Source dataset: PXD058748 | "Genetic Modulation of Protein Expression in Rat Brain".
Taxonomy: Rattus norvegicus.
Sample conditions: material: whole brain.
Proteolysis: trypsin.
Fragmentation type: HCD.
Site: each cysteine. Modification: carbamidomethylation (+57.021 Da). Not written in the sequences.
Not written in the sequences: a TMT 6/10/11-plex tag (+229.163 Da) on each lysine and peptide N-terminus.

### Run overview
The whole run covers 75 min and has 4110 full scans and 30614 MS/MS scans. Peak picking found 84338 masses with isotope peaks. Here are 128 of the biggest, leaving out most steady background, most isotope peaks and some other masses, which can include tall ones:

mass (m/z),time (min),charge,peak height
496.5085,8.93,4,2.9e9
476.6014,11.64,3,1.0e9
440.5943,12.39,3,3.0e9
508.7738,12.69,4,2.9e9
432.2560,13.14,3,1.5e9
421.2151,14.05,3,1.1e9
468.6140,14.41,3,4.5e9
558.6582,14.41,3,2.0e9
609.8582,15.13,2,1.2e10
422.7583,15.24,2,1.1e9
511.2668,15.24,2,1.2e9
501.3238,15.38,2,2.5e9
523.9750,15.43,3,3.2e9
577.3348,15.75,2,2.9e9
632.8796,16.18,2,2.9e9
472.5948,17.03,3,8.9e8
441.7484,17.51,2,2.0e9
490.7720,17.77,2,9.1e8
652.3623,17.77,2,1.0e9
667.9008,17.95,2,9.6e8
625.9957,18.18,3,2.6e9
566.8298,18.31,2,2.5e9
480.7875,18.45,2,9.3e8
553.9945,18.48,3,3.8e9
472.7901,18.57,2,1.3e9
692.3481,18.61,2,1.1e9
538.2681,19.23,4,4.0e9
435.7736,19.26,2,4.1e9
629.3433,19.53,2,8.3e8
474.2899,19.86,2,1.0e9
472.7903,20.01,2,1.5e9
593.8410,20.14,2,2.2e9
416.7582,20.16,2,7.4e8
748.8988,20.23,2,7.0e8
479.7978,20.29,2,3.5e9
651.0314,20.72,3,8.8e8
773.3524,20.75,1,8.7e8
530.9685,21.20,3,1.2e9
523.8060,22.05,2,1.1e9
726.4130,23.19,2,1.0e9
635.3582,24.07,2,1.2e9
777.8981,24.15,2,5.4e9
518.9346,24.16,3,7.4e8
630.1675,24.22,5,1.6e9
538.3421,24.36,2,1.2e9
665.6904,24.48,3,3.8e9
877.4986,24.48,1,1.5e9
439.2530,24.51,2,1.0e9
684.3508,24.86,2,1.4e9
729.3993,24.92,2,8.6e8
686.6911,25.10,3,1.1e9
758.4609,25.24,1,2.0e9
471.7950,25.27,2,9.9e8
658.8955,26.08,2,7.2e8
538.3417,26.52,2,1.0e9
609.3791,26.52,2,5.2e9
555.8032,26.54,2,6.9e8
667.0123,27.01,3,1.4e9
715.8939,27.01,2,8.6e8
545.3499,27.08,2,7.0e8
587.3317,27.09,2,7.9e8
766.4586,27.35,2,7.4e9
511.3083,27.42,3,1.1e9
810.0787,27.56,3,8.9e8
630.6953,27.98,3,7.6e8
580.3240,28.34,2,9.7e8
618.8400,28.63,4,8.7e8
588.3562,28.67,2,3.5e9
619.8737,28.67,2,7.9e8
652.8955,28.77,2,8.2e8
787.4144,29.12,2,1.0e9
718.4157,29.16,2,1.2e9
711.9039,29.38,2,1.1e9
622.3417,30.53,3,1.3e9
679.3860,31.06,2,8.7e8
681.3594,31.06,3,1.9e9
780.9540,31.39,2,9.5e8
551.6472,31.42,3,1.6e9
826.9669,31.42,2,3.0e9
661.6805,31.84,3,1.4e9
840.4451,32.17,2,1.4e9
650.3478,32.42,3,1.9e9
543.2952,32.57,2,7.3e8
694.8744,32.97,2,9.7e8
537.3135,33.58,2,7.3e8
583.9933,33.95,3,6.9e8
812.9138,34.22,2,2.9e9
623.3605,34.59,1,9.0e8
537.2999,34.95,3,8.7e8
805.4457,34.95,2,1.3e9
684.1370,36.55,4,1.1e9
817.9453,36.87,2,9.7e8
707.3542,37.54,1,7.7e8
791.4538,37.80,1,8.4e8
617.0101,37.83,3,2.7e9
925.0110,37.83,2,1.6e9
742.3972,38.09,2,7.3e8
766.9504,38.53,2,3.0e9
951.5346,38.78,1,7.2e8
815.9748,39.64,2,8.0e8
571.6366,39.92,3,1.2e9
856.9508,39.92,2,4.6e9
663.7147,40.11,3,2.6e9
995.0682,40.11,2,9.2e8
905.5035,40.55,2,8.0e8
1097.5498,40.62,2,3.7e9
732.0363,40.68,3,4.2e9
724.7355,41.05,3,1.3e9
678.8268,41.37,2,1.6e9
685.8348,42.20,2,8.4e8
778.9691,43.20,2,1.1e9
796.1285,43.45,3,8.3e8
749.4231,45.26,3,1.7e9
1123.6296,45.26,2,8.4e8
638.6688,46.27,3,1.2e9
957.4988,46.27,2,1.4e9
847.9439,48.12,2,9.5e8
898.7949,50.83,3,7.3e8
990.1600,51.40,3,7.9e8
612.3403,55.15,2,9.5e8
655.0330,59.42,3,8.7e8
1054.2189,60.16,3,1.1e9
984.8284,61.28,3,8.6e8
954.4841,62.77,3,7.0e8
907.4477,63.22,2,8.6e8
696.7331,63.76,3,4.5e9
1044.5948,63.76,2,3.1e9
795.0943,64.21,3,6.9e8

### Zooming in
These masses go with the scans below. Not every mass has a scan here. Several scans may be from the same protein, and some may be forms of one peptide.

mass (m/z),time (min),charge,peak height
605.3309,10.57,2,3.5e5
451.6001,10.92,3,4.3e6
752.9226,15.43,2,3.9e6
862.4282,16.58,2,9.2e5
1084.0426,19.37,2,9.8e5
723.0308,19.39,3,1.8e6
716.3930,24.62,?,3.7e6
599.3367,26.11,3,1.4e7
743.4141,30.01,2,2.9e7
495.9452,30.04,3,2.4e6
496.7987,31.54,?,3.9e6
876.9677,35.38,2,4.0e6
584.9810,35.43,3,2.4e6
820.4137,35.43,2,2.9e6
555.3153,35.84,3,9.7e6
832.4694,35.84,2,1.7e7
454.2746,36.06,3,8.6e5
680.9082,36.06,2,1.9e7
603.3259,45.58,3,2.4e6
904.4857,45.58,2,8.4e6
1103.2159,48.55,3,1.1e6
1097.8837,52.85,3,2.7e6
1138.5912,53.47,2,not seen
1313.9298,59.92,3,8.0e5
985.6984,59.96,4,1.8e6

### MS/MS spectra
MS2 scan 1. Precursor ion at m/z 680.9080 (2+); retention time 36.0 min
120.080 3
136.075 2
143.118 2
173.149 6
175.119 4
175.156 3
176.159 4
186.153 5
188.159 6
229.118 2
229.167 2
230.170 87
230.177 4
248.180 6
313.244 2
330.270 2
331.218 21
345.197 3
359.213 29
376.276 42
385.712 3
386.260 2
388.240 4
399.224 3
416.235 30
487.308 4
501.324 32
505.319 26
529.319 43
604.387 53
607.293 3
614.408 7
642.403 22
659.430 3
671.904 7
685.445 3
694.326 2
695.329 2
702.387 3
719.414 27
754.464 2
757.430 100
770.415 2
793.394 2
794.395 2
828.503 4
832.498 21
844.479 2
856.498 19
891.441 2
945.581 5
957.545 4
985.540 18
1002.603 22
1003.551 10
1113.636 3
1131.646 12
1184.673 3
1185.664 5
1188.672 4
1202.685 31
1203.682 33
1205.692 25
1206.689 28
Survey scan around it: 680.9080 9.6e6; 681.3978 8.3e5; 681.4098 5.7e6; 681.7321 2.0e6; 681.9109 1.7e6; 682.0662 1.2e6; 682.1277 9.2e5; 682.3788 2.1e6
Candidate peptides:
- EGLLDVEK: 0.99
Protein: Guanylate cyclase soluble subunit beta-1 (Gucy1b1, P20595)
Fragment assignments:
120.080 3 ?
136.075 2 ?
143.118 2 ?
173.149 6 ?
175.119 4 ?
175.156 3 ?
176.159 4 ?
186.153 5 ?
188.159 6 ?
229.118 2 int(LD)
229.167 2 ?
230.170 87 whole tag
230.177 4 ?
248.180 6 ?
313.244 2 ?
330.270 2 ?
331.218 21 a1
345.197 3 ?
359.213 29 b1
376.276 42 y1
385.712 3 ?
386.260 2 ?
388.240 4 a2
399.224 3 int(GLLD)
416.235 30 b2
487.308 4 y2-H2O
501.324 32 a3
505.319 26 y2
529.319 43 b3
604.387 53 y3
607.293 3 ?
614.408 7 a4
642.403 22 b4
659.430 3 ?
671.904 7 p-H2O++
685.445 3 ?
694.326 2 ?
695.329 2 ?
702.387 3 y4-NH3
719.414 27 y4
754.464 2 ?
757.430 100 b5
770.415 2 ?
793.394 2 ?
794.395 2 ?
828.503 4 a6
832.498 21 y5
844.479 2 ?
856.498 19 b6
891.441 2 ?
945.581 5 y6
957.545 4 a7
985.540 18 b7
1002.603 22 y7
1003.551 10 ?
1113.636 3 ?
1131.646 12 ?
1184.673 3 ?
1185.664 5 ?
1188.672 4 ?
1202.685 31 ?
1203.682 33 ?
1205.692 25 ?
1206.689 28 ?

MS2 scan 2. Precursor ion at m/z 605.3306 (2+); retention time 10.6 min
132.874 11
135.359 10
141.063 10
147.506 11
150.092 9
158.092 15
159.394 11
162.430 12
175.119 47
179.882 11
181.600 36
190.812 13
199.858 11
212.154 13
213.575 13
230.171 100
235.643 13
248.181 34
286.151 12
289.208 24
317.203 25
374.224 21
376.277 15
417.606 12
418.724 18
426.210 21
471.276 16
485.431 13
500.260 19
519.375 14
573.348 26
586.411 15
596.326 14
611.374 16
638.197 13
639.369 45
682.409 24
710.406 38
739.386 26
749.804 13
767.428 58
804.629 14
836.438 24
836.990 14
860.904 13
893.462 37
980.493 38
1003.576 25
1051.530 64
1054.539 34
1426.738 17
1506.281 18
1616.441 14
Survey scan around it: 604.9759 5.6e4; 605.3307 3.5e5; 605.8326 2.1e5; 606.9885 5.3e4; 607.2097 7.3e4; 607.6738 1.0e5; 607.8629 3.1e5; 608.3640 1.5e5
Candidate peptides:
- SGPPAAGPGNR: 0.99
Protein: T-complex protein 1 subunit delta (Cct4, Q7TPB1)
Fragment assignments:
132.874 11 ?
135.359 10 ?
141.063 10 ?
147.506 11 ?
150.092 9 ?
158.092 15 y1-NH3
159.394 11 ?
162.430 12 ?
175.119 47 y1
179.882 11 ?
181.600 36 ?
190.812 13 ?
199.858 11 ?
212.154 13 ?
213.575 13 ?
230.171 100 whole tag
235.643 13 ?
248.181 34 ?
286.151 12 y6++
289.208 24 a1
317.203 25 b1
374.224 21 b2
376.277 15 ?
417.606 12 ?
418.724 18 y9++
426.210 21 y4-NH3
471.276 16 b3
485.431 13 ?
500.260 19 y5
519.375 14 ?
573.348 26 ?
586.411 15 ?
596.326 14 p-H2O++
611.374 16 a5
638.197 13 ?
639.369 45 b5
682.409 24 a6
710.406 38 b6
739.386 26 y8
749.804 13 ?
767.428 58 b7
804.629 14 ?
836.438 24 y9
836.990 14 ?
860.904 13 ?
893.462 37 y10
980.493 38 ?
1003.576 25 ?
1051.530 64 ?
1054.539 34 ?
1426.738 17 ?
1506.281 18 ?
1616.441 14 ?

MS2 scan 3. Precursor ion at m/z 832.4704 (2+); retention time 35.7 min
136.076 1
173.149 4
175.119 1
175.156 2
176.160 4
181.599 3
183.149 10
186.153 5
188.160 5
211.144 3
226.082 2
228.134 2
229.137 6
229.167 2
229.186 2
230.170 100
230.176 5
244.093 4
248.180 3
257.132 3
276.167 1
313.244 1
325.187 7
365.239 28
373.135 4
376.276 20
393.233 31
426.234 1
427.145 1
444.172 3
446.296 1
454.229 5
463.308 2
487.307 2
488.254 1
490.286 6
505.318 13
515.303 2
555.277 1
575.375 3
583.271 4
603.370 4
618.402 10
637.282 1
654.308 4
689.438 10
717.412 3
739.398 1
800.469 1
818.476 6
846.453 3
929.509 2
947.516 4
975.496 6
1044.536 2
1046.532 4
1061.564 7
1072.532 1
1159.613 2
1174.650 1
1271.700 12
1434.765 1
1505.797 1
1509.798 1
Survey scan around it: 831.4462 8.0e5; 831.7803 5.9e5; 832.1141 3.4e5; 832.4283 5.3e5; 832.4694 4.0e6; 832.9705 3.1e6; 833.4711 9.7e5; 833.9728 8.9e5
Candidate peptides:
- YPINEEALEK: 0.99
Protein: 1-phosphatidylinositol 4,5-bisphosphate phosphodiesterase gamma-1 (Plcg1, P10686)
Fragment assignments:
136.076 1 imm(Y)
173.149 4 ?
175.119 1 ?
175.156 2 ?
176.160 4 ?
181.599 3 ?
183.149 10 int(PI-CO)
186.153 5 ?
188.160 5 ?
211.144 3 int(PI)
226.082 2 int(NE-H2O)
228.134 2 int(IN)
229.137 6 ?
229.167 2 ?
229.186 2 ?
230.170 100 whole tag
230.176 5 ?
244.093 4 int(NE)
248.180 3 ?
257.132 3 ?
276.167 1 ?
313.244 1 ?
325.187 7 int(PIN)
365.239 28 a1
373.135 4 int(NEE)
376.276 20 y1
393.233 31 b1
426.234 1 ?
427.145 1 ?
444.172 3 int(NEEA)
446.296 1 ?
454.229 5 int(PINE)
463.308 2 ?
487.307 2 y2-H2O
488.254 1 ?
490.286 6 b2
505.318 13 y2
515.303 2 ?
555.277 1 ?
575.375 3 a3
583.271 4 int(PINEE)
603.370 4 b3
618.402 10 y3
637.282 1 ?
654.308 4 int(PINEEA)
689.438 10 y4
717.412 3 b4
739.398 1 ?
800.469 1 y5-H2O
818.476 6 y5
846.453 3 b5
929.509 2 y6-H2O
947.516 4 y6
975.496 6 b6
1044.536 2 y7-NH3
1046.532 4 b7
1061.564 7 y7
1072.532 1 ?
1159.613 2 b8
1174.650 1 y8
1271.700 12 y9
1434.765 1 ?
1505.797 1 ?
1509.798 1 ?

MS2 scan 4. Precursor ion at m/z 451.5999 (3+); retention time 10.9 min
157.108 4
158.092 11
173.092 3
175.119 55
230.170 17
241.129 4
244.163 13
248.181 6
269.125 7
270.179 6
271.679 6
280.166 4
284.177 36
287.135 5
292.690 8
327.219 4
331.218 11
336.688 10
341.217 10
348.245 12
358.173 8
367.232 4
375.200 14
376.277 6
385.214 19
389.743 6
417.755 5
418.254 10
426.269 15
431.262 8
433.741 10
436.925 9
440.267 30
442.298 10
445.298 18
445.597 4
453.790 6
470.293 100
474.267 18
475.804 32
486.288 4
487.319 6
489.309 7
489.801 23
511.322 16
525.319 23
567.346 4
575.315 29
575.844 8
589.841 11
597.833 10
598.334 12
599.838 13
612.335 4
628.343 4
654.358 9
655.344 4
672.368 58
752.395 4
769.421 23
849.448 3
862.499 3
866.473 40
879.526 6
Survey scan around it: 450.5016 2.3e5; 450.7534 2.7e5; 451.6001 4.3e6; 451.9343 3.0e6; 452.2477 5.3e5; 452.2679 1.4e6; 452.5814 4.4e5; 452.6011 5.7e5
Candidate peptides:
- TRPPPTVAER: 0.99
Protein: BTB/POZ domain-containing protein 17 (Btbd17, A6HKJ0)
Fragment assignments:
157.108 4 y1-H2O
158.092 11 y1-NH3
173.092 3 ?
175.119 55 y1
230.170 17 whole tag
241.129 4 ?
244.163 13 b2++
248.181 6 ?
269.125 7 ?
270.179 6 ?
271.679 6 ?
280.166 4 ?
284.177 36 b3-NH3++
287.135 5 y2-NH3
292.690 8 b3++
327.219 4 ?
331.218 11 b1
336.688 10 y6++
341.217 10 b4++
348.245 12 ?
358.173 8 y3-NH3
367.232 4 ?
375.200 14 y3
376.277 6 ?
385.214 19 y7++
389.743 6 b5++
417.755 5 ?
418.254 10 ?
426.269 15 ?
431.262 8 b6-H2O++
433.741 10 y8++
436.925 9 ?
440.267 30 b6++
442.298 10 ?
445.298 18 ?
445.597 4 p-H2O+++
453.790 6 ?
470.293 100 b2-NH3
474.267 18 y4
475.804 32 ?
486.288 4 ?
487.319 6 b2
489.309 7 ?
489.801 23 b7++
511.322 16 ?
525.319 23 b8++
567.346 4 b3-NH3
575.315 29 y5
575.844 8 ?
589.841 11 b9++
597.833 10 ?
598.334 12 ?
599.838 13 ?
612.335 4 ?
628.343 4 ?
654.358 9 y6-H2O
655.344 4 y6-NH3
672.368 58 y6
752.395 4 y7-NH3
769.421 23 y7
849.448 3 y8-NH3
862.499 3 b6-NH3
866.473 40 y8
879.526 6 b6

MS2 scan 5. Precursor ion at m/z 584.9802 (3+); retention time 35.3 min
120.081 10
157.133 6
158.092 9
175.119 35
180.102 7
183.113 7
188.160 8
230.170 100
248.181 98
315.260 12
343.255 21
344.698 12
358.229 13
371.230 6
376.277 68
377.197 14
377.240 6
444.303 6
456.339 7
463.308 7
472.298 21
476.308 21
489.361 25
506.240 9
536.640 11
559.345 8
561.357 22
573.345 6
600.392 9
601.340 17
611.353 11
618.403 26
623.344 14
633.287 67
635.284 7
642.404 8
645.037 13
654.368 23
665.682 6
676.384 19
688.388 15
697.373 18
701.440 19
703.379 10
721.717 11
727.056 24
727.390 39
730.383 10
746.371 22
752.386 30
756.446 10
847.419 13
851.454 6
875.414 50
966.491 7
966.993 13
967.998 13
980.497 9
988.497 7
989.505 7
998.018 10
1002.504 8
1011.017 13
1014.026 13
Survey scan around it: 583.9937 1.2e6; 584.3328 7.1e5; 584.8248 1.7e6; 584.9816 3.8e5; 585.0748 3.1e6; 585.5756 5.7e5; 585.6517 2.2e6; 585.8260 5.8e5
Candidate peptides:
- QCDLEIM[Oxidation]EIK: 0.99
Protein: Intersectin 2 (Itsn2, A0A8I6A8K6)
Fragment assignments:
120.081 10 ?
157.133 6 ?
158.092 9 ?
175.119 35 ?
180.102 7 ?
183.113 7 ?
188.160 8 ?
230.170 100 whole tag
248.181 98 ?
315.260 12 ?
343.255 21 ?
344.698 12 ?
358.229 13 b1
371.230 6 ?
376.277 68 y1
377.197 14 ?
377.240 6 ?
444.303 6 ?
456.339 7 ?
463.308 7 ?
472.298 21 ?
476.308 21 ?
489.361 25 y2
506.240 9 ?
536.640 11 ?
559.345 8 ?
561.357 22 ?
573.345 6 ?
600.392 9 y3-H2O
601.340 17 ?
611.353 11 ?
618.403 26 y3
623.344 14 ?
633.287 67 b3
635.284 7 ?
642.404 8 ?
645.037 13 ?
654.368 23 ?
665.682 6 ?
676.384 19 ?
688.388 15 ?
697.373 18 ?
701.440 19 y4-CH4SO
703.379 10 ?
721.717 11 ?
727.056 24 ?
727.390 39 ?
730.383 10 ?
746.371 22 b4
752.386 30 ?
756.446 10 ?
847.419 13 a5
851.454 6 ?
875.414 50 b5
966.491 7 ?
966.993 13 ?
967.998 13 ?
980.497 9 ?
988.497 7 b6
989.505 7 b6 iso1
998.018 10 ?
1002.504 8 ?
1011.017 13 ?
1014.026 13 ?

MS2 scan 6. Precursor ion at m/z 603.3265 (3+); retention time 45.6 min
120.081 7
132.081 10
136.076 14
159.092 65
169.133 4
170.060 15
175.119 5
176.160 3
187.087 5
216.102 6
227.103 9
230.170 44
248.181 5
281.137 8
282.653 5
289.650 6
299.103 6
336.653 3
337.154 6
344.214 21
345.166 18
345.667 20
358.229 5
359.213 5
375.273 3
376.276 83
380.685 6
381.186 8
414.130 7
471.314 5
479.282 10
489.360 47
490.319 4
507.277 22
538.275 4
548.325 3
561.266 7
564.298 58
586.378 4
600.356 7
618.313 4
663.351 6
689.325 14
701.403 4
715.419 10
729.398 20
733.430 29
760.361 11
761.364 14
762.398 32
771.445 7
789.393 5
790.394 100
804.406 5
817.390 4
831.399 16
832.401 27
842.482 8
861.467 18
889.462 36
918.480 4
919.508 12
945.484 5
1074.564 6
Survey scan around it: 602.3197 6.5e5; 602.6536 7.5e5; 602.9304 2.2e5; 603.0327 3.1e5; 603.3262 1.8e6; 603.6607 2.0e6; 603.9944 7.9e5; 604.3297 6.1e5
Candidate peptides:
- NYGPEVWEDIK: 0.99
Protein: Guanylate cyclase soluble subunit beta-1 (Gucy1b1, P20595)
Fragment assignments:
120.081 7 ?
132.081 10 ?
136.076 14 imm(Y)
159.092 65 imm(W)
169.133 4 ?
170.060 15 ?
175.119 5 ?
176.160 3 ?
187.087 5 ?
216.102 6 ?
227.103 9 int(PE)
230.170 44 whole tag
248.181 5 ?
281.137 8 ?
282.653 5 ?
289.650 6 ?
299.103 6 ?
336.653 3 ?
337.154 6 ?
344.214 21 b1
345.166 18 ?
345.667 20 ?
358.229 5 ?
359.213 5 ?
375.273 3 ?
376.276 83 y1
380.685 6 ?
381.186 8 ?
414.130 7 ?
471.314 5 ?
479.282 10 a2
489.360 47 y2
490.319 4 ?
507.277 22 b2
538.275 4 ?
548.325 3 ?
561.266 7 ?
564.298 58 b3
586.378 4 y3-H2O
600.356 7 ?
618.313 4 ?
663.351 6 ?
689.325 14 ?
701.403 4 ?
715.419 10 y4-H2O
729.398 20 ?
733.430 29 y4
760.361 11 ?
761.364 14 ?
762.398 32 a5
771.445 7 ?
789.393 5 ?
790.394 100 b5
804.406 5 ?
817.390 4 ?
831.399 16 ?
832.401 27 ?
842.482 8 ?
861.467 18 a6
889.462 36 b6
918.480 4 ?
919.508 12 y5
945.484 5 ?
1074.564 6 ?

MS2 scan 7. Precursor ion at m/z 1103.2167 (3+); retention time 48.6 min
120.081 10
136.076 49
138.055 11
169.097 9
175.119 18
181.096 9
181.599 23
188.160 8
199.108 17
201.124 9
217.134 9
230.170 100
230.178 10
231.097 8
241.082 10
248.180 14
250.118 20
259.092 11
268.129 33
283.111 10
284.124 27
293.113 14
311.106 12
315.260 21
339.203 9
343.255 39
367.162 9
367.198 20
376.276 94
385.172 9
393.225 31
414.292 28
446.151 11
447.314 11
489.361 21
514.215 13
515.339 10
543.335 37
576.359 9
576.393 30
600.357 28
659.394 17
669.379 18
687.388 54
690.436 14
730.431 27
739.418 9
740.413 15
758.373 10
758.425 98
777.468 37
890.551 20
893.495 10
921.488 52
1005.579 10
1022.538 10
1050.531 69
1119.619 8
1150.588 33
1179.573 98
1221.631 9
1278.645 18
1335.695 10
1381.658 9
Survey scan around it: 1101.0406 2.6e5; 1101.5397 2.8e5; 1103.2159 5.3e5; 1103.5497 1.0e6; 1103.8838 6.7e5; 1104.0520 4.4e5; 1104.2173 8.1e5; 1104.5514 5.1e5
Candidate peptides:
- LAEGSAYEEVPTSVM[Oxidation]YSENDISNSIK: 0.99
Protein: 1-phosphatidylinositol 4,5-bisphosphate phosphodiesterase gamma-1 (Plcg1, P10686)
Fragment assignments:
120.081 10 ?
136.076 49 imm(Y)
138.055 11 ?
169.097 9 ?
175.119 18 ?
181.096 9 int(PT-H2O)
181.599 23 ?
188.160 8 ?
199.108 17 int(PT)
201.124 9 int(IS)
217.134 9 ?
230.170 100 whole tag
230.178 10 ?
231.097 8 int(EE-CO)
241.082 10 int(EE-H2O)
248.180 14 ?
250.118 20 ?
259.092 11 int(EE)
268.129 33 ?
283.111 10 int(M[Oxidation]Y-CO)
284.124 27 ?
293.113 14 int(YE)
311.106 12 int(M[Oxidation]Y)
315.260 21 a1
339.203 9 ?
343.255 39 b1
367.162 9 ?
367.198 20 ?
376.276 94 y1
385.172 9 ?
393.225 31 ?
414.292 28 b2
446.151 11 int(SEND)
447.314 11 ?
489.361 21 y2
514.215 13 ?
515.339 10 a3
543.335 37 b3
576.359 9 ?
576.393 30 y3
600.357 28 b4
659.394 17 a5
669.379 18 b5-H2O
687.388 54 b5
690.436 14 y4
730.431 27 a6
739.418 9 ?
740.413 15 b6-H2O
758.373 10 ?
758.425 98 b6
777.468 37 y5
890.551 20 y6
893.495 10 a7
921.488 52 b7
1005.579 10 y7
1022.538 10 a8
1050.531 69 b8
1119.619 8 y8
1150.588 33 ?
1179.573 98 b9
1221.631 9 ?
1278.645 18 b10
1335.695 10 y10
1381.658 9 ?

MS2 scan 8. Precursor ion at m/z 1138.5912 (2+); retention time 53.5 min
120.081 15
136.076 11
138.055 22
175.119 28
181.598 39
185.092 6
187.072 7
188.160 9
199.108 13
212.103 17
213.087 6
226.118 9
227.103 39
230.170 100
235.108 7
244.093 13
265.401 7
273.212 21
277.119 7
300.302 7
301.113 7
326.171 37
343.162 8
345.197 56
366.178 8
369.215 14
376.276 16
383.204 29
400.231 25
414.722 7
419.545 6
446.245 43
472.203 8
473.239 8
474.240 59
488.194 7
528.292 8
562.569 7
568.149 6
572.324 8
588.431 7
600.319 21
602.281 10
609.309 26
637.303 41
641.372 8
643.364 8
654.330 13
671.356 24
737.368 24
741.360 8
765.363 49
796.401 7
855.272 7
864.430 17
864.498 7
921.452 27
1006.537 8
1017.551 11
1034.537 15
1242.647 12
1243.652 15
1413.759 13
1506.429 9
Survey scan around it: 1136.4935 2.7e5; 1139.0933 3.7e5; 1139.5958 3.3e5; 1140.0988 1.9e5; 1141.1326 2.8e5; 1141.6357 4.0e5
Candidate peptides:
- DEYQVGLPEVFEIQPQR: 0.99
Protein: Microtubule-actin crosslinking factor 1 (Macf1, M9MMM9)
Fragment assignments:
120.081 15 imm(F)
136.076 11 imm(Y)
138.055 22 ?
175.119 28 y1
181.598 39 ?
185.092 6 ?
187.072 7 ?
188.160 9 ?
199.108 13 int(PE-CO)
212.103 17 ?
213.087 6 ?
226.118 9 int(QP)
227.103 39 int(PE)
230.170 100 whole tag
235.108 7 ?
244.093 13 ?
265.401 7 ?
273.212 21 ?
277.119 7 int(FE)
300.302 7 ?
301.113 7 ?
326.171 37 int(PEV)
343.162 8 ?
345.197 56 b1
366.178 8 ?
369.215 14 ?
376.276 16 ?
383.204 29 y3-NH3
400.231 25 y3
414.722 7 ?
419.545 6 ?
446.245 43 a2
472.203 8 ?
473.239 8 int(PEVF)
474.240 59 b2
488.194 7 ?
528.292 8 y4
562.569 7 ?
568.149 6 ?
572.324 8 ?
588.431 7 ?
600.319 21 ?
602.281 10 int(PEVFE)
609.309 26 a3
637.303 41 b3
641.372 8 y5
643.364 8 ?
654.330 13 ?
671.356 24 ?
737.368 24 a4
741.360 8 ?
765.363 49 b4
796.401 7 ?
855.272 7 ?
864.430 17 b5
864.498 7 ?
921.452 27 b6
1006.537 8 a7
1017.551 11 ?
1034.537 15 b7
1242.647 12 y10
1243.652 15 y10 iso1
1413.759 13 ?
1506.429 9 ?

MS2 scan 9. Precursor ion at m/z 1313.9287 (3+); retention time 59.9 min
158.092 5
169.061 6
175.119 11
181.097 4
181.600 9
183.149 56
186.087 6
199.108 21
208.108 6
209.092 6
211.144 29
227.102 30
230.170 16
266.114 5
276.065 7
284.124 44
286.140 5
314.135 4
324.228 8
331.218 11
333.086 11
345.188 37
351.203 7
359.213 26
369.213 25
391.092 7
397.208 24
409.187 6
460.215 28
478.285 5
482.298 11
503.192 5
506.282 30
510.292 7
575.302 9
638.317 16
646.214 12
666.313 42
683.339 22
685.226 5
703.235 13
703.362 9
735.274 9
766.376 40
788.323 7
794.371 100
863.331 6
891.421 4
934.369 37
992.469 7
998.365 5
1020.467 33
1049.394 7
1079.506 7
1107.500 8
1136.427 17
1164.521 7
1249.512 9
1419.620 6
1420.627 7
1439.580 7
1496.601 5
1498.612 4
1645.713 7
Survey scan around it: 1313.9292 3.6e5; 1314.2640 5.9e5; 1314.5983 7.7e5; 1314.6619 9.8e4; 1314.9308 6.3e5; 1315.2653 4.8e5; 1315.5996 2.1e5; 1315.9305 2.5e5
Candidate peptides:
- EFCQPESGCDGLLGQPLLPEGLISDAQCDDSM[Oxidation]R: 0.90
Protein: Similar to 3110080A02Rik protein (Predicted) (Ttpal, A6JX39)
Fragment assignments:
158.092 5 y1-NH3
169.061 6 ?
175.119 11 y1
181.097 4 ?
181.600 9 ?
183.149 56 ?
186.087 6 ?
199.108 21 ?
208.108 6 ?
209.092 6 ?
211.144 29 ?
227.102 30 ?
230.170 16 whole tag
266.114 5 int(PEG-H2O)
276.065 7 ?
284.124 44 int(PEG)
286.140 5 int(DGL)
314.135 4 int(PES)
324.228 8 int(PLL)
331.218 11 a1
333.086 11 int(GCD)
345.188 37 y3-CH4SO
351.203 7 ?
359.213 26 b1
369.213 25 ?
391.092 7 int(CDD)
397.208 24 int(LPEG)
409.187 6 y3
460.215 28 y4-CH4SO
478.285 5 a2
482.298 11 ?
503.192 5 ?
506.282 30 b2
510.292 7 int(PEGLI)
575.302 9 ?
638.317 16 a3
646.214 12 int(PESGCD)
666.313 42 b3
683.339 22 ?
685.226 5 ?
703.235 13 ?
703.362 9 ?
735.274 9 y6-CH4SO
766.376 40 a4
788.323 7 ?
794.371 100 b4
863.331 6 y7-CH4SO
891.421 4 b5
934.369 37 y8-CH4SO
992.469 7 a6
998.365 5 y8
1020.467 33 b6
1049.394 7 y9-CH4SO
1079.506 7 a7
1107.500 8 b7
1136.427 17 y10-CH4SO
1164.521 7 b8
1249.512 9 y11-CH4SO
1419.620 6 y13-CH4SO
1420.627 7 y13-CH4SO iso1
1439.580 7 b10
1496.601 5 b11
1498.612 4 ?
1645.713 7 y15-CH4SO

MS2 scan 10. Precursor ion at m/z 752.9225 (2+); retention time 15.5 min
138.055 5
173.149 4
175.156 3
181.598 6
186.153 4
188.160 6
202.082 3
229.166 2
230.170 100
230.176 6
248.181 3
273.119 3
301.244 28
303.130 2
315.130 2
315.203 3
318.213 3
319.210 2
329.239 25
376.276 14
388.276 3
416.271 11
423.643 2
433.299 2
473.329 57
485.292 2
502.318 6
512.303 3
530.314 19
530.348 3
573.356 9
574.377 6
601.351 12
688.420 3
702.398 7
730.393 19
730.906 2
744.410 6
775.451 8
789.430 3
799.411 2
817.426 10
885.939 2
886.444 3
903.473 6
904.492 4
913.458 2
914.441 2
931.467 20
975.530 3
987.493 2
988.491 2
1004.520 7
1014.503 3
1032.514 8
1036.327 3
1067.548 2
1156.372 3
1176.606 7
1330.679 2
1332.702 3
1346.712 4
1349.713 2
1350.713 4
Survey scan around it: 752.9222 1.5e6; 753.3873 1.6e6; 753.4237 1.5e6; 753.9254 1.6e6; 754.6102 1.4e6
Candidate peptides:
- VSNAESNTPK: 0.99
Protein: Fibroblast growth factor receptor substrate 2 (Frs2, A0A8I6A9E6)
Fragment assignments:
138.055 5 ?
173.149 4 ?
175.156 3 ?
181.598 6 ?
186.153 4 ?
188.160 6 ?
202.082 3 int(SN)
229.166 2 ?
230.170 100 whole tag
230.176 6 ?
248.181 3 ?
273.119 3 int(SNA)
301.244 28 a1
303.130 2 int(SNT)
315.130 2 int(NAE)
315.203 3 ?
318.213 3 ?
319.210 2 ?
329.239 25 b1
376.276 14 y1
388.276 3 a2
416.271 11 b2
423.643 2 ?
433.299 2 ?
473.329 57 y2
485.292 2 ?
502.318 6 a3
512.303 3 b3-H2O
530.314 19 b3
530.348 3 ?
573.356 9 a4
574.377 6 y3
601.351 12 b4
688.420 3 y4
702.398 7 a5
730.393 19 b5
730.906 2 ?
744.410 6 p-NH3++
775.451 8 y5
789.430 3 a6
799.411 2 b6-H2O
817.426 10 b6
885.939 2 ?
886.444 3 ?
903.473 6 a7
904.492 4 y6
913.458 2 b7-H2O
914.441 2 b7-NH3
931.467 20 b7
975.530 3 y7
987.493 2 ?
988.491 2 ?
1004.520 7 a8
1014.503 3 b8-H2O
1032.514 8 b8
1036.327 3 ?
1067.548 2 ?
1156.372 3 ?
1176.606 7 y9
1330.679 2 ?
1332.702 3 ?
1346.712 4 ?
1349.713 2 ?
1350.713 4 ?

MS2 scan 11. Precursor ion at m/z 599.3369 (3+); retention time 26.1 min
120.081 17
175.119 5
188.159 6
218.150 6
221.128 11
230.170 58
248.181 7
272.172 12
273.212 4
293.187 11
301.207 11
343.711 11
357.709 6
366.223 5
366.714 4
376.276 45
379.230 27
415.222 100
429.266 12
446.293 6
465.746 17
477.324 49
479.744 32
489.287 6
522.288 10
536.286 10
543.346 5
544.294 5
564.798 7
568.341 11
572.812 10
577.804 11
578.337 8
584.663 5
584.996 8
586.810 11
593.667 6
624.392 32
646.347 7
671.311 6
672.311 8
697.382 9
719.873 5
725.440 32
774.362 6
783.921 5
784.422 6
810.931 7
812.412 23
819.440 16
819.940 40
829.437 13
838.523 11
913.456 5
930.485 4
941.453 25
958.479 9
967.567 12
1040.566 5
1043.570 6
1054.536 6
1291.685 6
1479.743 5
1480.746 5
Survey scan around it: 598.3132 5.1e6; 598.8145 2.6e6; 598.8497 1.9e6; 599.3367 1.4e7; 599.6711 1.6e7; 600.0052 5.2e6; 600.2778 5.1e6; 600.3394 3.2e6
Candidate peptides:
- AQREDELTFTK: 0.99
Protein: 1-phosphatidylinositol 4,5-bisphosphate phosphodiesterase gamma-1 (Plcg1, P10686)
Fragment assignments:
120.081 17 imm(F)
175.119 5 ?
188.159 6 ?
218.150 6 ?
221.128 11 ?
230.170 58 whole tag
248.181 7 ?
272.172 12 ?
273.212 4 a1
293.187 11 b3++
301.207 11 b1
343.711 11 ?
357.709 6 b4++
366.223 5 ?
366.714 4 ?
376.276 45 y1
379.230 27 ?
415.222 100 b5++
429.266 12 b2
446.293 6 ?
465.746 17 ?
477.324 49 y2
479.744 32 b6++
489.287 6 ?
522.288 10 ?
536.286 10 b7++
543.346 5 ?
544.294 5 ?
564.798 7 ?
568.341 11 b3-NH3
572.812 10 ?
577.804 11 b8-H2O++
578.337 8 ?
584.663 5 ?
584.996 8 ?
586.810 11 b8++
593.667 6 p-NH3+++
624.392 32 y3
646.347 7 ?
671.311 6 ?
672.311 8 ?
697.382 9 b4-NH3
719.873 5 ?
725.440 32 y4
774.362 6 ?
783.921 5 ?
784.422 6 ?
810.931 7 ?
812.412 23 b5-NH3
819.440 16 ?
819.940 40 ?
829.437 13 b5
838.523 11 y5
913.456 5 ?
930.485 4 a6
941.453 25 b6-NH3
958.479 9 b6
967.567 12 y6
1040.566 5 ?
1043.570 6 ?
1054.536 6 b7-NH3
1291.685 6 ?
1479.743 5 ?
1480.746 5 ?

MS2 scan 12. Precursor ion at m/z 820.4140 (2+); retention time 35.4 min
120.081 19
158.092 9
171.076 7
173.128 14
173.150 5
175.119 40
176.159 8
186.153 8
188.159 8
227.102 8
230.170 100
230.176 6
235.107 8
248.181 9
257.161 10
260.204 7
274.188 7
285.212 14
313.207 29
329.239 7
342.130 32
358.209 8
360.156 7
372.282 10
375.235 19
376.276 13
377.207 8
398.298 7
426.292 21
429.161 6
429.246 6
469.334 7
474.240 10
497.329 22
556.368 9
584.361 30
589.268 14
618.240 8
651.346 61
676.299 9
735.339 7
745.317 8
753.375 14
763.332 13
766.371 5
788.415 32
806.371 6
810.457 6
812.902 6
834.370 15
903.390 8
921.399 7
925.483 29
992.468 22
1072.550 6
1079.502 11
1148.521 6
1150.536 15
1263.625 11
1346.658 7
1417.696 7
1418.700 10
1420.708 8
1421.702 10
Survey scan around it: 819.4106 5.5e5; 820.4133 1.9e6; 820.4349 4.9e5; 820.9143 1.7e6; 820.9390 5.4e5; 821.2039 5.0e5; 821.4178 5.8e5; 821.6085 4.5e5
Candidate peptides:
- M[Oxidation]LASPEDFETVR: 0.99
Protein: Isoform L of Band 4.1-like protein 1 (Epb41l1, Q9WTP0-2) (or a close relative)
Fragment assignments:
120.081 19 imm(F)
158.092 9 y1-NH3
171.076 7 ?
173.128 14 ?
173.150 5 ?
175.119 40 y1
176.159 8 ?
186.153 8 ?
188.159 8 ?
227.102 8 ?
230.170 100 whole tag
230.176 6 ?
235.107 8 ?
248.181 9 ?
257.161 10 y2-NH3
260.204 7 ?
274.188 7 y2
285.212 14 ?
313.207 29 ?
329.239 7 ?
342.130 32 int(PED)
358.209 8 y3-NH3
360.156 7 ?
372.282 10 ?
375.235 19 y3
376.276 13 ?
377.207 8 b1
398.298 7 ?
426.292 21 b2-CH4SO
429.161 6 int(SPED)
429.246 6 ?
469.334 7 ?
474.240 10 ?
497.329 22 b3-CH4SO
556.368 9 ?
584.361 30 b4-CH4SO
589.268 14 ?
618.240 8 int(PEDFE)
651.346 61 y5
676.299 9 ?
735.339 7 ?
745.317 8 ?
753.375 14 ?
763.332 13 ?
766.371 5 y6
788.415 32 p-CH4SO++
806.371 6 ?
810.457 6 b6-CH4SO
812.902 6 ?
834.370 15 ?
903.390 8 ?
921.399 7 ?
925.483 29 b7-CH4SO
992.468 22 y8
1072.550 6 b8-CH4SO
1079.502 11 y9
1148.521 6 ?
1150.536 15 y10
1263.625 11 y11
1346.658 7 ?
1417.696 7 ?
1418.700 10 ?
1420.708 8 ?
1421.702 10 ?

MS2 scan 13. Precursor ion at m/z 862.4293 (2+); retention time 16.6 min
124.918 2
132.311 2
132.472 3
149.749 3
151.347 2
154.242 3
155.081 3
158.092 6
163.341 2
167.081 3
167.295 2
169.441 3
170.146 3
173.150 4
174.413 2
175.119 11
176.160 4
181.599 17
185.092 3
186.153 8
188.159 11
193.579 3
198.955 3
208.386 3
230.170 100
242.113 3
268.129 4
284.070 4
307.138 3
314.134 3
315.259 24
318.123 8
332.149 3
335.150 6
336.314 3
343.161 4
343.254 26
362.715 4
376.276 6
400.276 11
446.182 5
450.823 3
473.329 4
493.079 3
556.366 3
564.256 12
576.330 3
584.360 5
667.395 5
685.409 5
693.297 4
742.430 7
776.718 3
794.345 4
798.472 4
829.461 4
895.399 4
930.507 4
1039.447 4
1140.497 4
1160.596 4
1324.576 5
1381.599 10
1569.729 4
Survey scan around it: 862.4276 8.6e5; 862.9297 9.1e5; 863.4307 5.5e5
Candidate peptides:
- LGPSTGSTTETQCR: 0.99
Protein: Zinc finger CCCH type containing 13 (Zc3h13, E9PSN4)
Fragment assignments:
124.918 2 ?
132.311 2 ?
132.472 3 ?
149.749 3 ?
151.347 2 ?
154.242 3 ?
155.081 3 int(GP)
158.092 6 y1-NH3
163.341 2 ?
167.081 3 int(PS-H2O)
167.295 2 ?
169.441 3 ?
170.146 3 ?
173.150 4 ?
174.413 2 ?
175.119 11 y1
176.160 4 ?
181.599 17 ?
185.092 3 int(PS)
186.153 8 ?
188.159 11 ?
193.579 3 ?
198.955 3 ?
208.386 3 ?
230.170 100 whole tag
242.113 3 int(GPS)
268.129 4 ?
284.070 4 ?
307.138 3 ?
314.134 3 ?
315.259 24 a1
318.123 8 y2-NH3
332.149 3 ?
335.150 6 y2
336.314 3 ?
343.161 4 int(GPST)
343.254 26 b1
362.715 4 ?
376.276 6 ?
400.276 11 b2
446.182 5 y3-NH3
450.823 3 ?
473.329 4 ?
493.079 3 ?
556.366 3 a4
564.256 12 y4
576.330 3 ?
584.360 5 b4
667.395 5 b5-H2O
685.409 5 b5
693.297 4 y5
742.430 7 b6
776.718 3 ?
794.345 4 y6
798.472 4 ?
829.461 4 b7
895.399 4 y7
930.507 4 b8
1039.447 4 y9
1140.497 4 y10
1160.596 4 b10
1324.576 5 y12
1381.599 10 y13
1569.729 4 ?

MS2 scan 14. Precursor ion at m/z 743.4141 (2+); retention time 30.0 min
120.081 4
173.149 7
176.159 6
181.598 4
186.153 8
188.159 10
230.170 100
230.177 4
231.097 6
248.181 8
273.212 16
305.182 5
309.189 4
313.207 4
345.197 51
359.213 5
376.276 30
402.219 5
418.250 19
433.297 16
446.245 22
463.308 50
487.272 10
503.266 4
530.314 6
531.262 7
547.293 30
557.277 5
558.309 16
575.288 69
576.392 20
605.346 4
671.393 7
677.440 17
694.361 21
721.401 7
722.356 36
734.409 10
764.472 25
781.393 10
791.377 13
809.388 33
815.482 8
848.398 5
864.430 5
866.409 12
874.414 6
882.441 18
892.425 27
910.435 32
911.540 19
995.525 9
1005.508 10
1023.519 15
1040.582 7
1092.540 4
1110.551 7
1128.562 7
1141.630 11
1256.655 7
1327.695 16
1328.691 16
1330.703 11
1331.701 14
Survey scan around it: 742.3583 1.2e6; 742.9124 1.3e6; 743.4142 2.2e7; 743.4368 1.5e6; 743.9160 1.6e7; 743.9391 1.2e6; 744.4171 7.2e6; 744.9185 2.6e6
Candidate peptides:
- DTEFSTISK: 0.99
Protein: Gamma-aminobutyric acid receptor subunit alpha-3 (Gabra3, P20236)
Fragment assignments:
120.081 4 imm(F)
173.149 7 ?
176.159 6 ?
181.598 4 ?
186.153 8 ?
188.159 10 ?
230.170 100 whole tag
230.177 4 ?
231.097 6 int(TE)
248.181 8 ?
273.212 16 ?
305.182 5 ?
309.189 4 ?
313.207 4 ?
345.197 51 b1
359.213 5 ?
376.276 30 y1
402.219 5 ?
418.250 19 a2
433.297 16 ?
446.245 22 b2
463.308 50 y2
487.272 10 ?
503.266 4 ?
530.314 6 ?
531.262 7 ?
547.293 30 a3
557.277 5 b3-H2O
558.309 16 ?
575.288 69 b3
576.392 20 y3
605.346 4 ?
671.393 7 ?
677.440 17 y4
694.361 21 a4
721.401 7 ?
722.356 36 b4
734.409 10 p-H2O++
764.472 25 y5
781.393 10 a5
791.377 13 b5-H2O
809.388 33 b5
815.482 8 ?
848.398 5 ?
864.430 5 ?
866.409 12 ?
874.414 6 ?
882.441 18 a6
892.425 27 b6-H2O
910.435 32 b6
911.540 19 y6
995.525 9 a7
1005.508 10 b7-H2O
1023.519 15 b7
1040.582 7 y7
1092.540 4 b8-H2O
1110.551 7 b8
1128.562 7 ?
1141.630 11 y8
1256.655 7 ?
1327.695 16 ?
1328.691 16 ?
1330.703 11 ?
1331.701 14 ?

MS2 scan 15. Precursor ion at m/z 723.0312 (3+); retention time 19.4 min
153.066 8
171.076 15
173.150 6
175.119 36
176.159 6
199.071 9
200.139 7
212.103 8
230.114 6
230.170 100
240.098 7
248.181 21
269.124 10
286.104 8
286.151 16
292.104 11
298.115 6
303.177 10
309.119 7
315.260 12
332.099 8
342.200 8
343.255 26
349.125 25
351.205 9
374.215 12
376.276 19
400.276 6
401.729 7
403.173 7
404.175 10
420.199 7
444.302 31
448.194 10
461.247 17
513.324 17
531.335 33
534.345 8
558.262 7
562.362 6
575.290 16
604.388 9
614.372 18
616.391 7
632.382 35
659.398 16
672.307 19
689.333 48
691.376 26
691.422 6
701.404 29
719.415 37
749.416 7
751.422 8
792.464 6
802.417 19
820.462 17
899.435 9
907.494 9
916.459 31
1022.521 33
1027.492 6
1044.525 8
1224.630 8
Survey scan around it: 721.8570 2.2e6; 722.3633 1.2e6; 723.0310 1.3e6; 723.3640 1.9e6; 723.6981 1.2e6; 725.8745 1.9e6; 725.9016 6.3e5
Candidate peptides:
- LTSTSTSDTQNINNSAQR: 0.99
Protein: Fibroblast growth factor receptor substrate 2 (Frs2, A0A8I6A9E6)
Fragment assignments:
153.066 8 ?
171.076 15 ?
173.150 6 ?
175.119 36 y1
176.159 6 ?
199.071 9 ?
200.139 7 ?
212.103 8 int(TQ-H2O)
230.114 6 int(TQ)
230.170 100 whole tag
240.098 7 ?
248.181 21 ?
269.124 10 ?
286.104 8 ?
286.151 16 y2-NH3
292.104 11 ?
298.115 6 ?
303.177 10 y2
309.119 7 ?
315.260 12 a1
332.099 8 ?
342.200 8 ?
343.255 26 b1
349.125 25 ?
351.205 9 ?
374.215 12 y3
376.276 19 ?
400.276 6 ?
401.729 7 ?
403.173 7 ?
404.175 10 ?
420.199 7 ?
444.302 31 b2
448.194 10 ?
461.247 17 y4
513.324 17 b3-H2O
531.335 33 b3
534.345 8 ?
558.262 7 y5-NH3
562.362 6 ?
575.290 16 y5
604.388 9 a4
614.372 18 b4-H2O
616.391 7 ?
632.382 35 b4
659.398 16 ?
672.307 19 y6-NH3
689.333 48 y6
691.376 26 ?
691.422 6 a5
701.404 29 b5-H2O
719.415 37 b5
749.416 7 ?
751.422 8 ?
792.464 6 a6
802.417 19 y7
820.462 17 b6
899.435 9 y8-NH3
907.494 9 b7
916.459 31 y8
1022.521 33 b8
1027.492 6 y9-NH3
1044.525 8 y9
1224.630 8 ?

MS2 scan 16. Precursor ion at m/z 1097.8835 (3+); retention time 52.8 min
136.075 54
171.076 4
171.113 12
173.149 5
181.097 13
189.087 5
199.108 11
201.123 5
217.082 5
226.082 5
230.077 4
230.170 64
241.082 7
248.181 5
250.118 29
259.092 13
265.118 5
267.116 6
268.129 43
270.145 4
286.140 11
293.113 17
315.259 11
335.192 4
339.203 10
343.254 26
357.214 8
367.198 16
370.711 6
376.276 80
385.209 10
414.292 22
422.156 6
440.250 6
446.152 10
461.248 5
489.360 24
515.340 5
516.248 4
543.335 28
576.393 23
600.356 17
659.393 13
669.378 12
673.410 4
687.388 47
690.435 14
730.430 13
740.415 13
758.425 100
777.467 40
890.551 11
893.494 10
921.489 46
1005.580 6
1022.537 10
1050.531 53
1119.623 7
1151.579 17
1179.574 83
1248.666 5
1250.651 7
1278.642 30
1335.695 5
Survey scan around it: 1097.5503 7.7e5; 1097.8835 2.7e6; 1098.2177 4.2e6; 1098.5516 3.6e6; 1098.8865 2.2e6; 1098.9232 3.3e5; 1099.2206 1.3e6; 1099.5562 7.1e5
Against scan 7, the neutral mass is about 16.00 Da lighter. The peaks in common include that scan's y2, y3, y4, y5, y6, y7, y8 and y10.
Candidate peptides:
- LAEGSAYEEVPTSVMYSENDISNSIK: 0.99
Protein: 1-phosphatidylinositol 4,5-bisphosphate phosphodiesterase gamma-1 (Plcg1, P10686)
Fragment assignments:
136.075 54 imm(Y)
171.076 4 int(TS-H2O)
171.113 12 int(PT-CO)
173.149 5 ?
181.097 13 int(PT-H2O)
189.087 5 int(TS)
199.108 11 int(PT)
201.123 5 int(IS)
217.082 5 int(SE)
226.082 5 ?
230.077 4 int(ND)
230.170 64 whole tag
241.082 7 int(EE-H2O)
248.181 5 ?
250.118 29 ?
259.092 13 int(EE)
265.118 5 int(YE-CO)
267.116 6 ?
268.129 43 int(PTS-H2O)
270.145 4 ?
286.140 11 int(PTS)
293.113 17 int(YE)
315.259 11 a1
335.192 4 ?
339.203 10 ?
343.254 26 b1
357.214 8 ?
367.198 16 ?
370.711 6 ?
376.276 80 y1
385.209 10 int(VPTS)
414.292 22 b2
422.156 6 int(YEE)
440.250 6 ?
446.152 10 int(SEND)
461.248 5 ?
489.360 24 y2
515.340 5 a3
516.248 4 int(PTSVM)
543.335 28 b3
576.393 23 y3
600.356 17 b4
659.393 13 a5
669.378 12 b5-H2O
673.410 4 y4-NH3
687.388 47 b5
690.435 14 y4
730.430 13 a6
740.415 13 b6-H2O
758.425 100 b6
777.467 40 y5
890.551 11 y6
893.494 10 a7
921.489 46 b7
1005.580 6 y7
1022.537 10 a8
1050.531 53 b8
1119.623 7 y8
1151.579 17 a9
1179.574 83 b9
1248.666 5 y9
1250.651 7 a10
1278.642 30 b10
1335.695 5 y10

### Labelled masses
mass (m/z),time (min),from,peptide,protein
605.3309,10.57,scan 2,SGPPAAGPGNR,Cct4
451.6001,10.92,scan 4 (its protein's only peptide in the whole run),TRPPPTVAER,Btbd17 (rests on one peptide)
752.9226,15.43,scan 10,VSNAESNTPK,Frs2
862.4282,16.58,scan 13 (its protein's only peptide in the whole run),LGPSTGSTTETQCR,Zc3h13 (rests on one peptide)
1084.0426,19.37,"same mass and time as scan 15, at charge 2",LTSTSTSDTQNINNSAQR,Frs2
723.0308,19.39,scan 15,LTSTSTSDTQNINNSAQR,Frs2
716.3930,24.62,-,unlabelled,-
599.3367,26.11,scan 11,AQREDELTFTK,Plcg1
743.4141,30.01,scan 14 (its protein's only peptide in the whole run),DTEFSTISK,Gabra3 (rests on one peptide)
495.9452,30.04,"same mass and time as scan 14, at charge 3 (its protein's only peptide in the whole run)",DTEFSTISK,Gabra3 (rests on one peptide)
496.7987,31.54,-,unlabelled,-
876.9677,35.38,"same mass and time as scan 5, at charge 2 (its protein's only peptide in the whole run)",QCDLEIM[Oxidation]EIK,Itsn2 (rests on one peptide)
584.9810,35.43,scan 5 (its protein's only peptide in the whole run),QCDLEIM[Oxidation]EIK,Itsn2 (rests on one peptide)
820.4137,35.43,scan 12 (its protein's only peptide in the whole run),M[Oxidation]LASPEDFETVR,Epb41l1 (or a close relative) (rests on one peptide)
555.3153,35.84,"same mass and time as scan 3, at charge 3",YPINEEALEK,Plcg1
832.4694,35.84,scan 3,YPINEEALEK,Plcg1
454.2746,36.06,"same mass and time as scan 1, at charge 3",EGLLDVEK,Gucy1b1
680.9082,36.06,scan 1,EGLLDVEK,Gucy1b1
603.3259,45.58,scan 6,NYGPEVWEDIK,Gucy1b1
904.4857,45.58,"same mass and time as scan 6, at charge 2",NYGPEVWEDIK,Gucy1b1
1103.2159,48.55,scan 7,LAEGSAYEEVPTSVM[Oxidation]YSENDISNSIK,Plcg1
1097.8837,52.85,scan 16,LAEGSAYEEVPTSVMYSENDISNSIK,Plcg1
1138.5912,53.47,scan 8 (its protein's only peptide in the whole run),DEYQVGLPEVFEIQPQR,Macf1 (rests on one peptide)
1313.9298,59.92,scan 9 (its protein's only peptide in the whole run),EFCQPESGCDGLLGQPLLPEGLISDAQCDDSM[Oxidation]R,Ttpal (rests on one peptide)
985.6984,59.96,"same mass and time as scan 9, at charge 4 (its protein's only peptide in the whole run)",EFCQPESGCDGLLGQPLLPEGLISDAQCDDSM[Oxidation]R,Ttpal (rests on one peptide)

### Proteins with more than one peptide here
- Scans 1 and 6: 2 peptides of Guanylate cyclase soluble subunit beta-1 (Gucy1b1, P20595). These scans cover residues 16-26 and 282-289 of its 619 residues.
- Scans 3, 7, 11 and 16: 3 peptides of 1-phosphatidylinositol 4,5-bisphosphate phosphodiesterase gamma-1 (Plcg1, P10686). These scans cover residues 466-491, 754-763 and 804-814 of its 1290 residues.
- Scans 10 and 15: 2 peptides of Fibroblast growth factor receptor substrate 2 (Frs2, A0A8I6A9E6). These scans cover residues 229-238 and 334-351 of its 517 residues.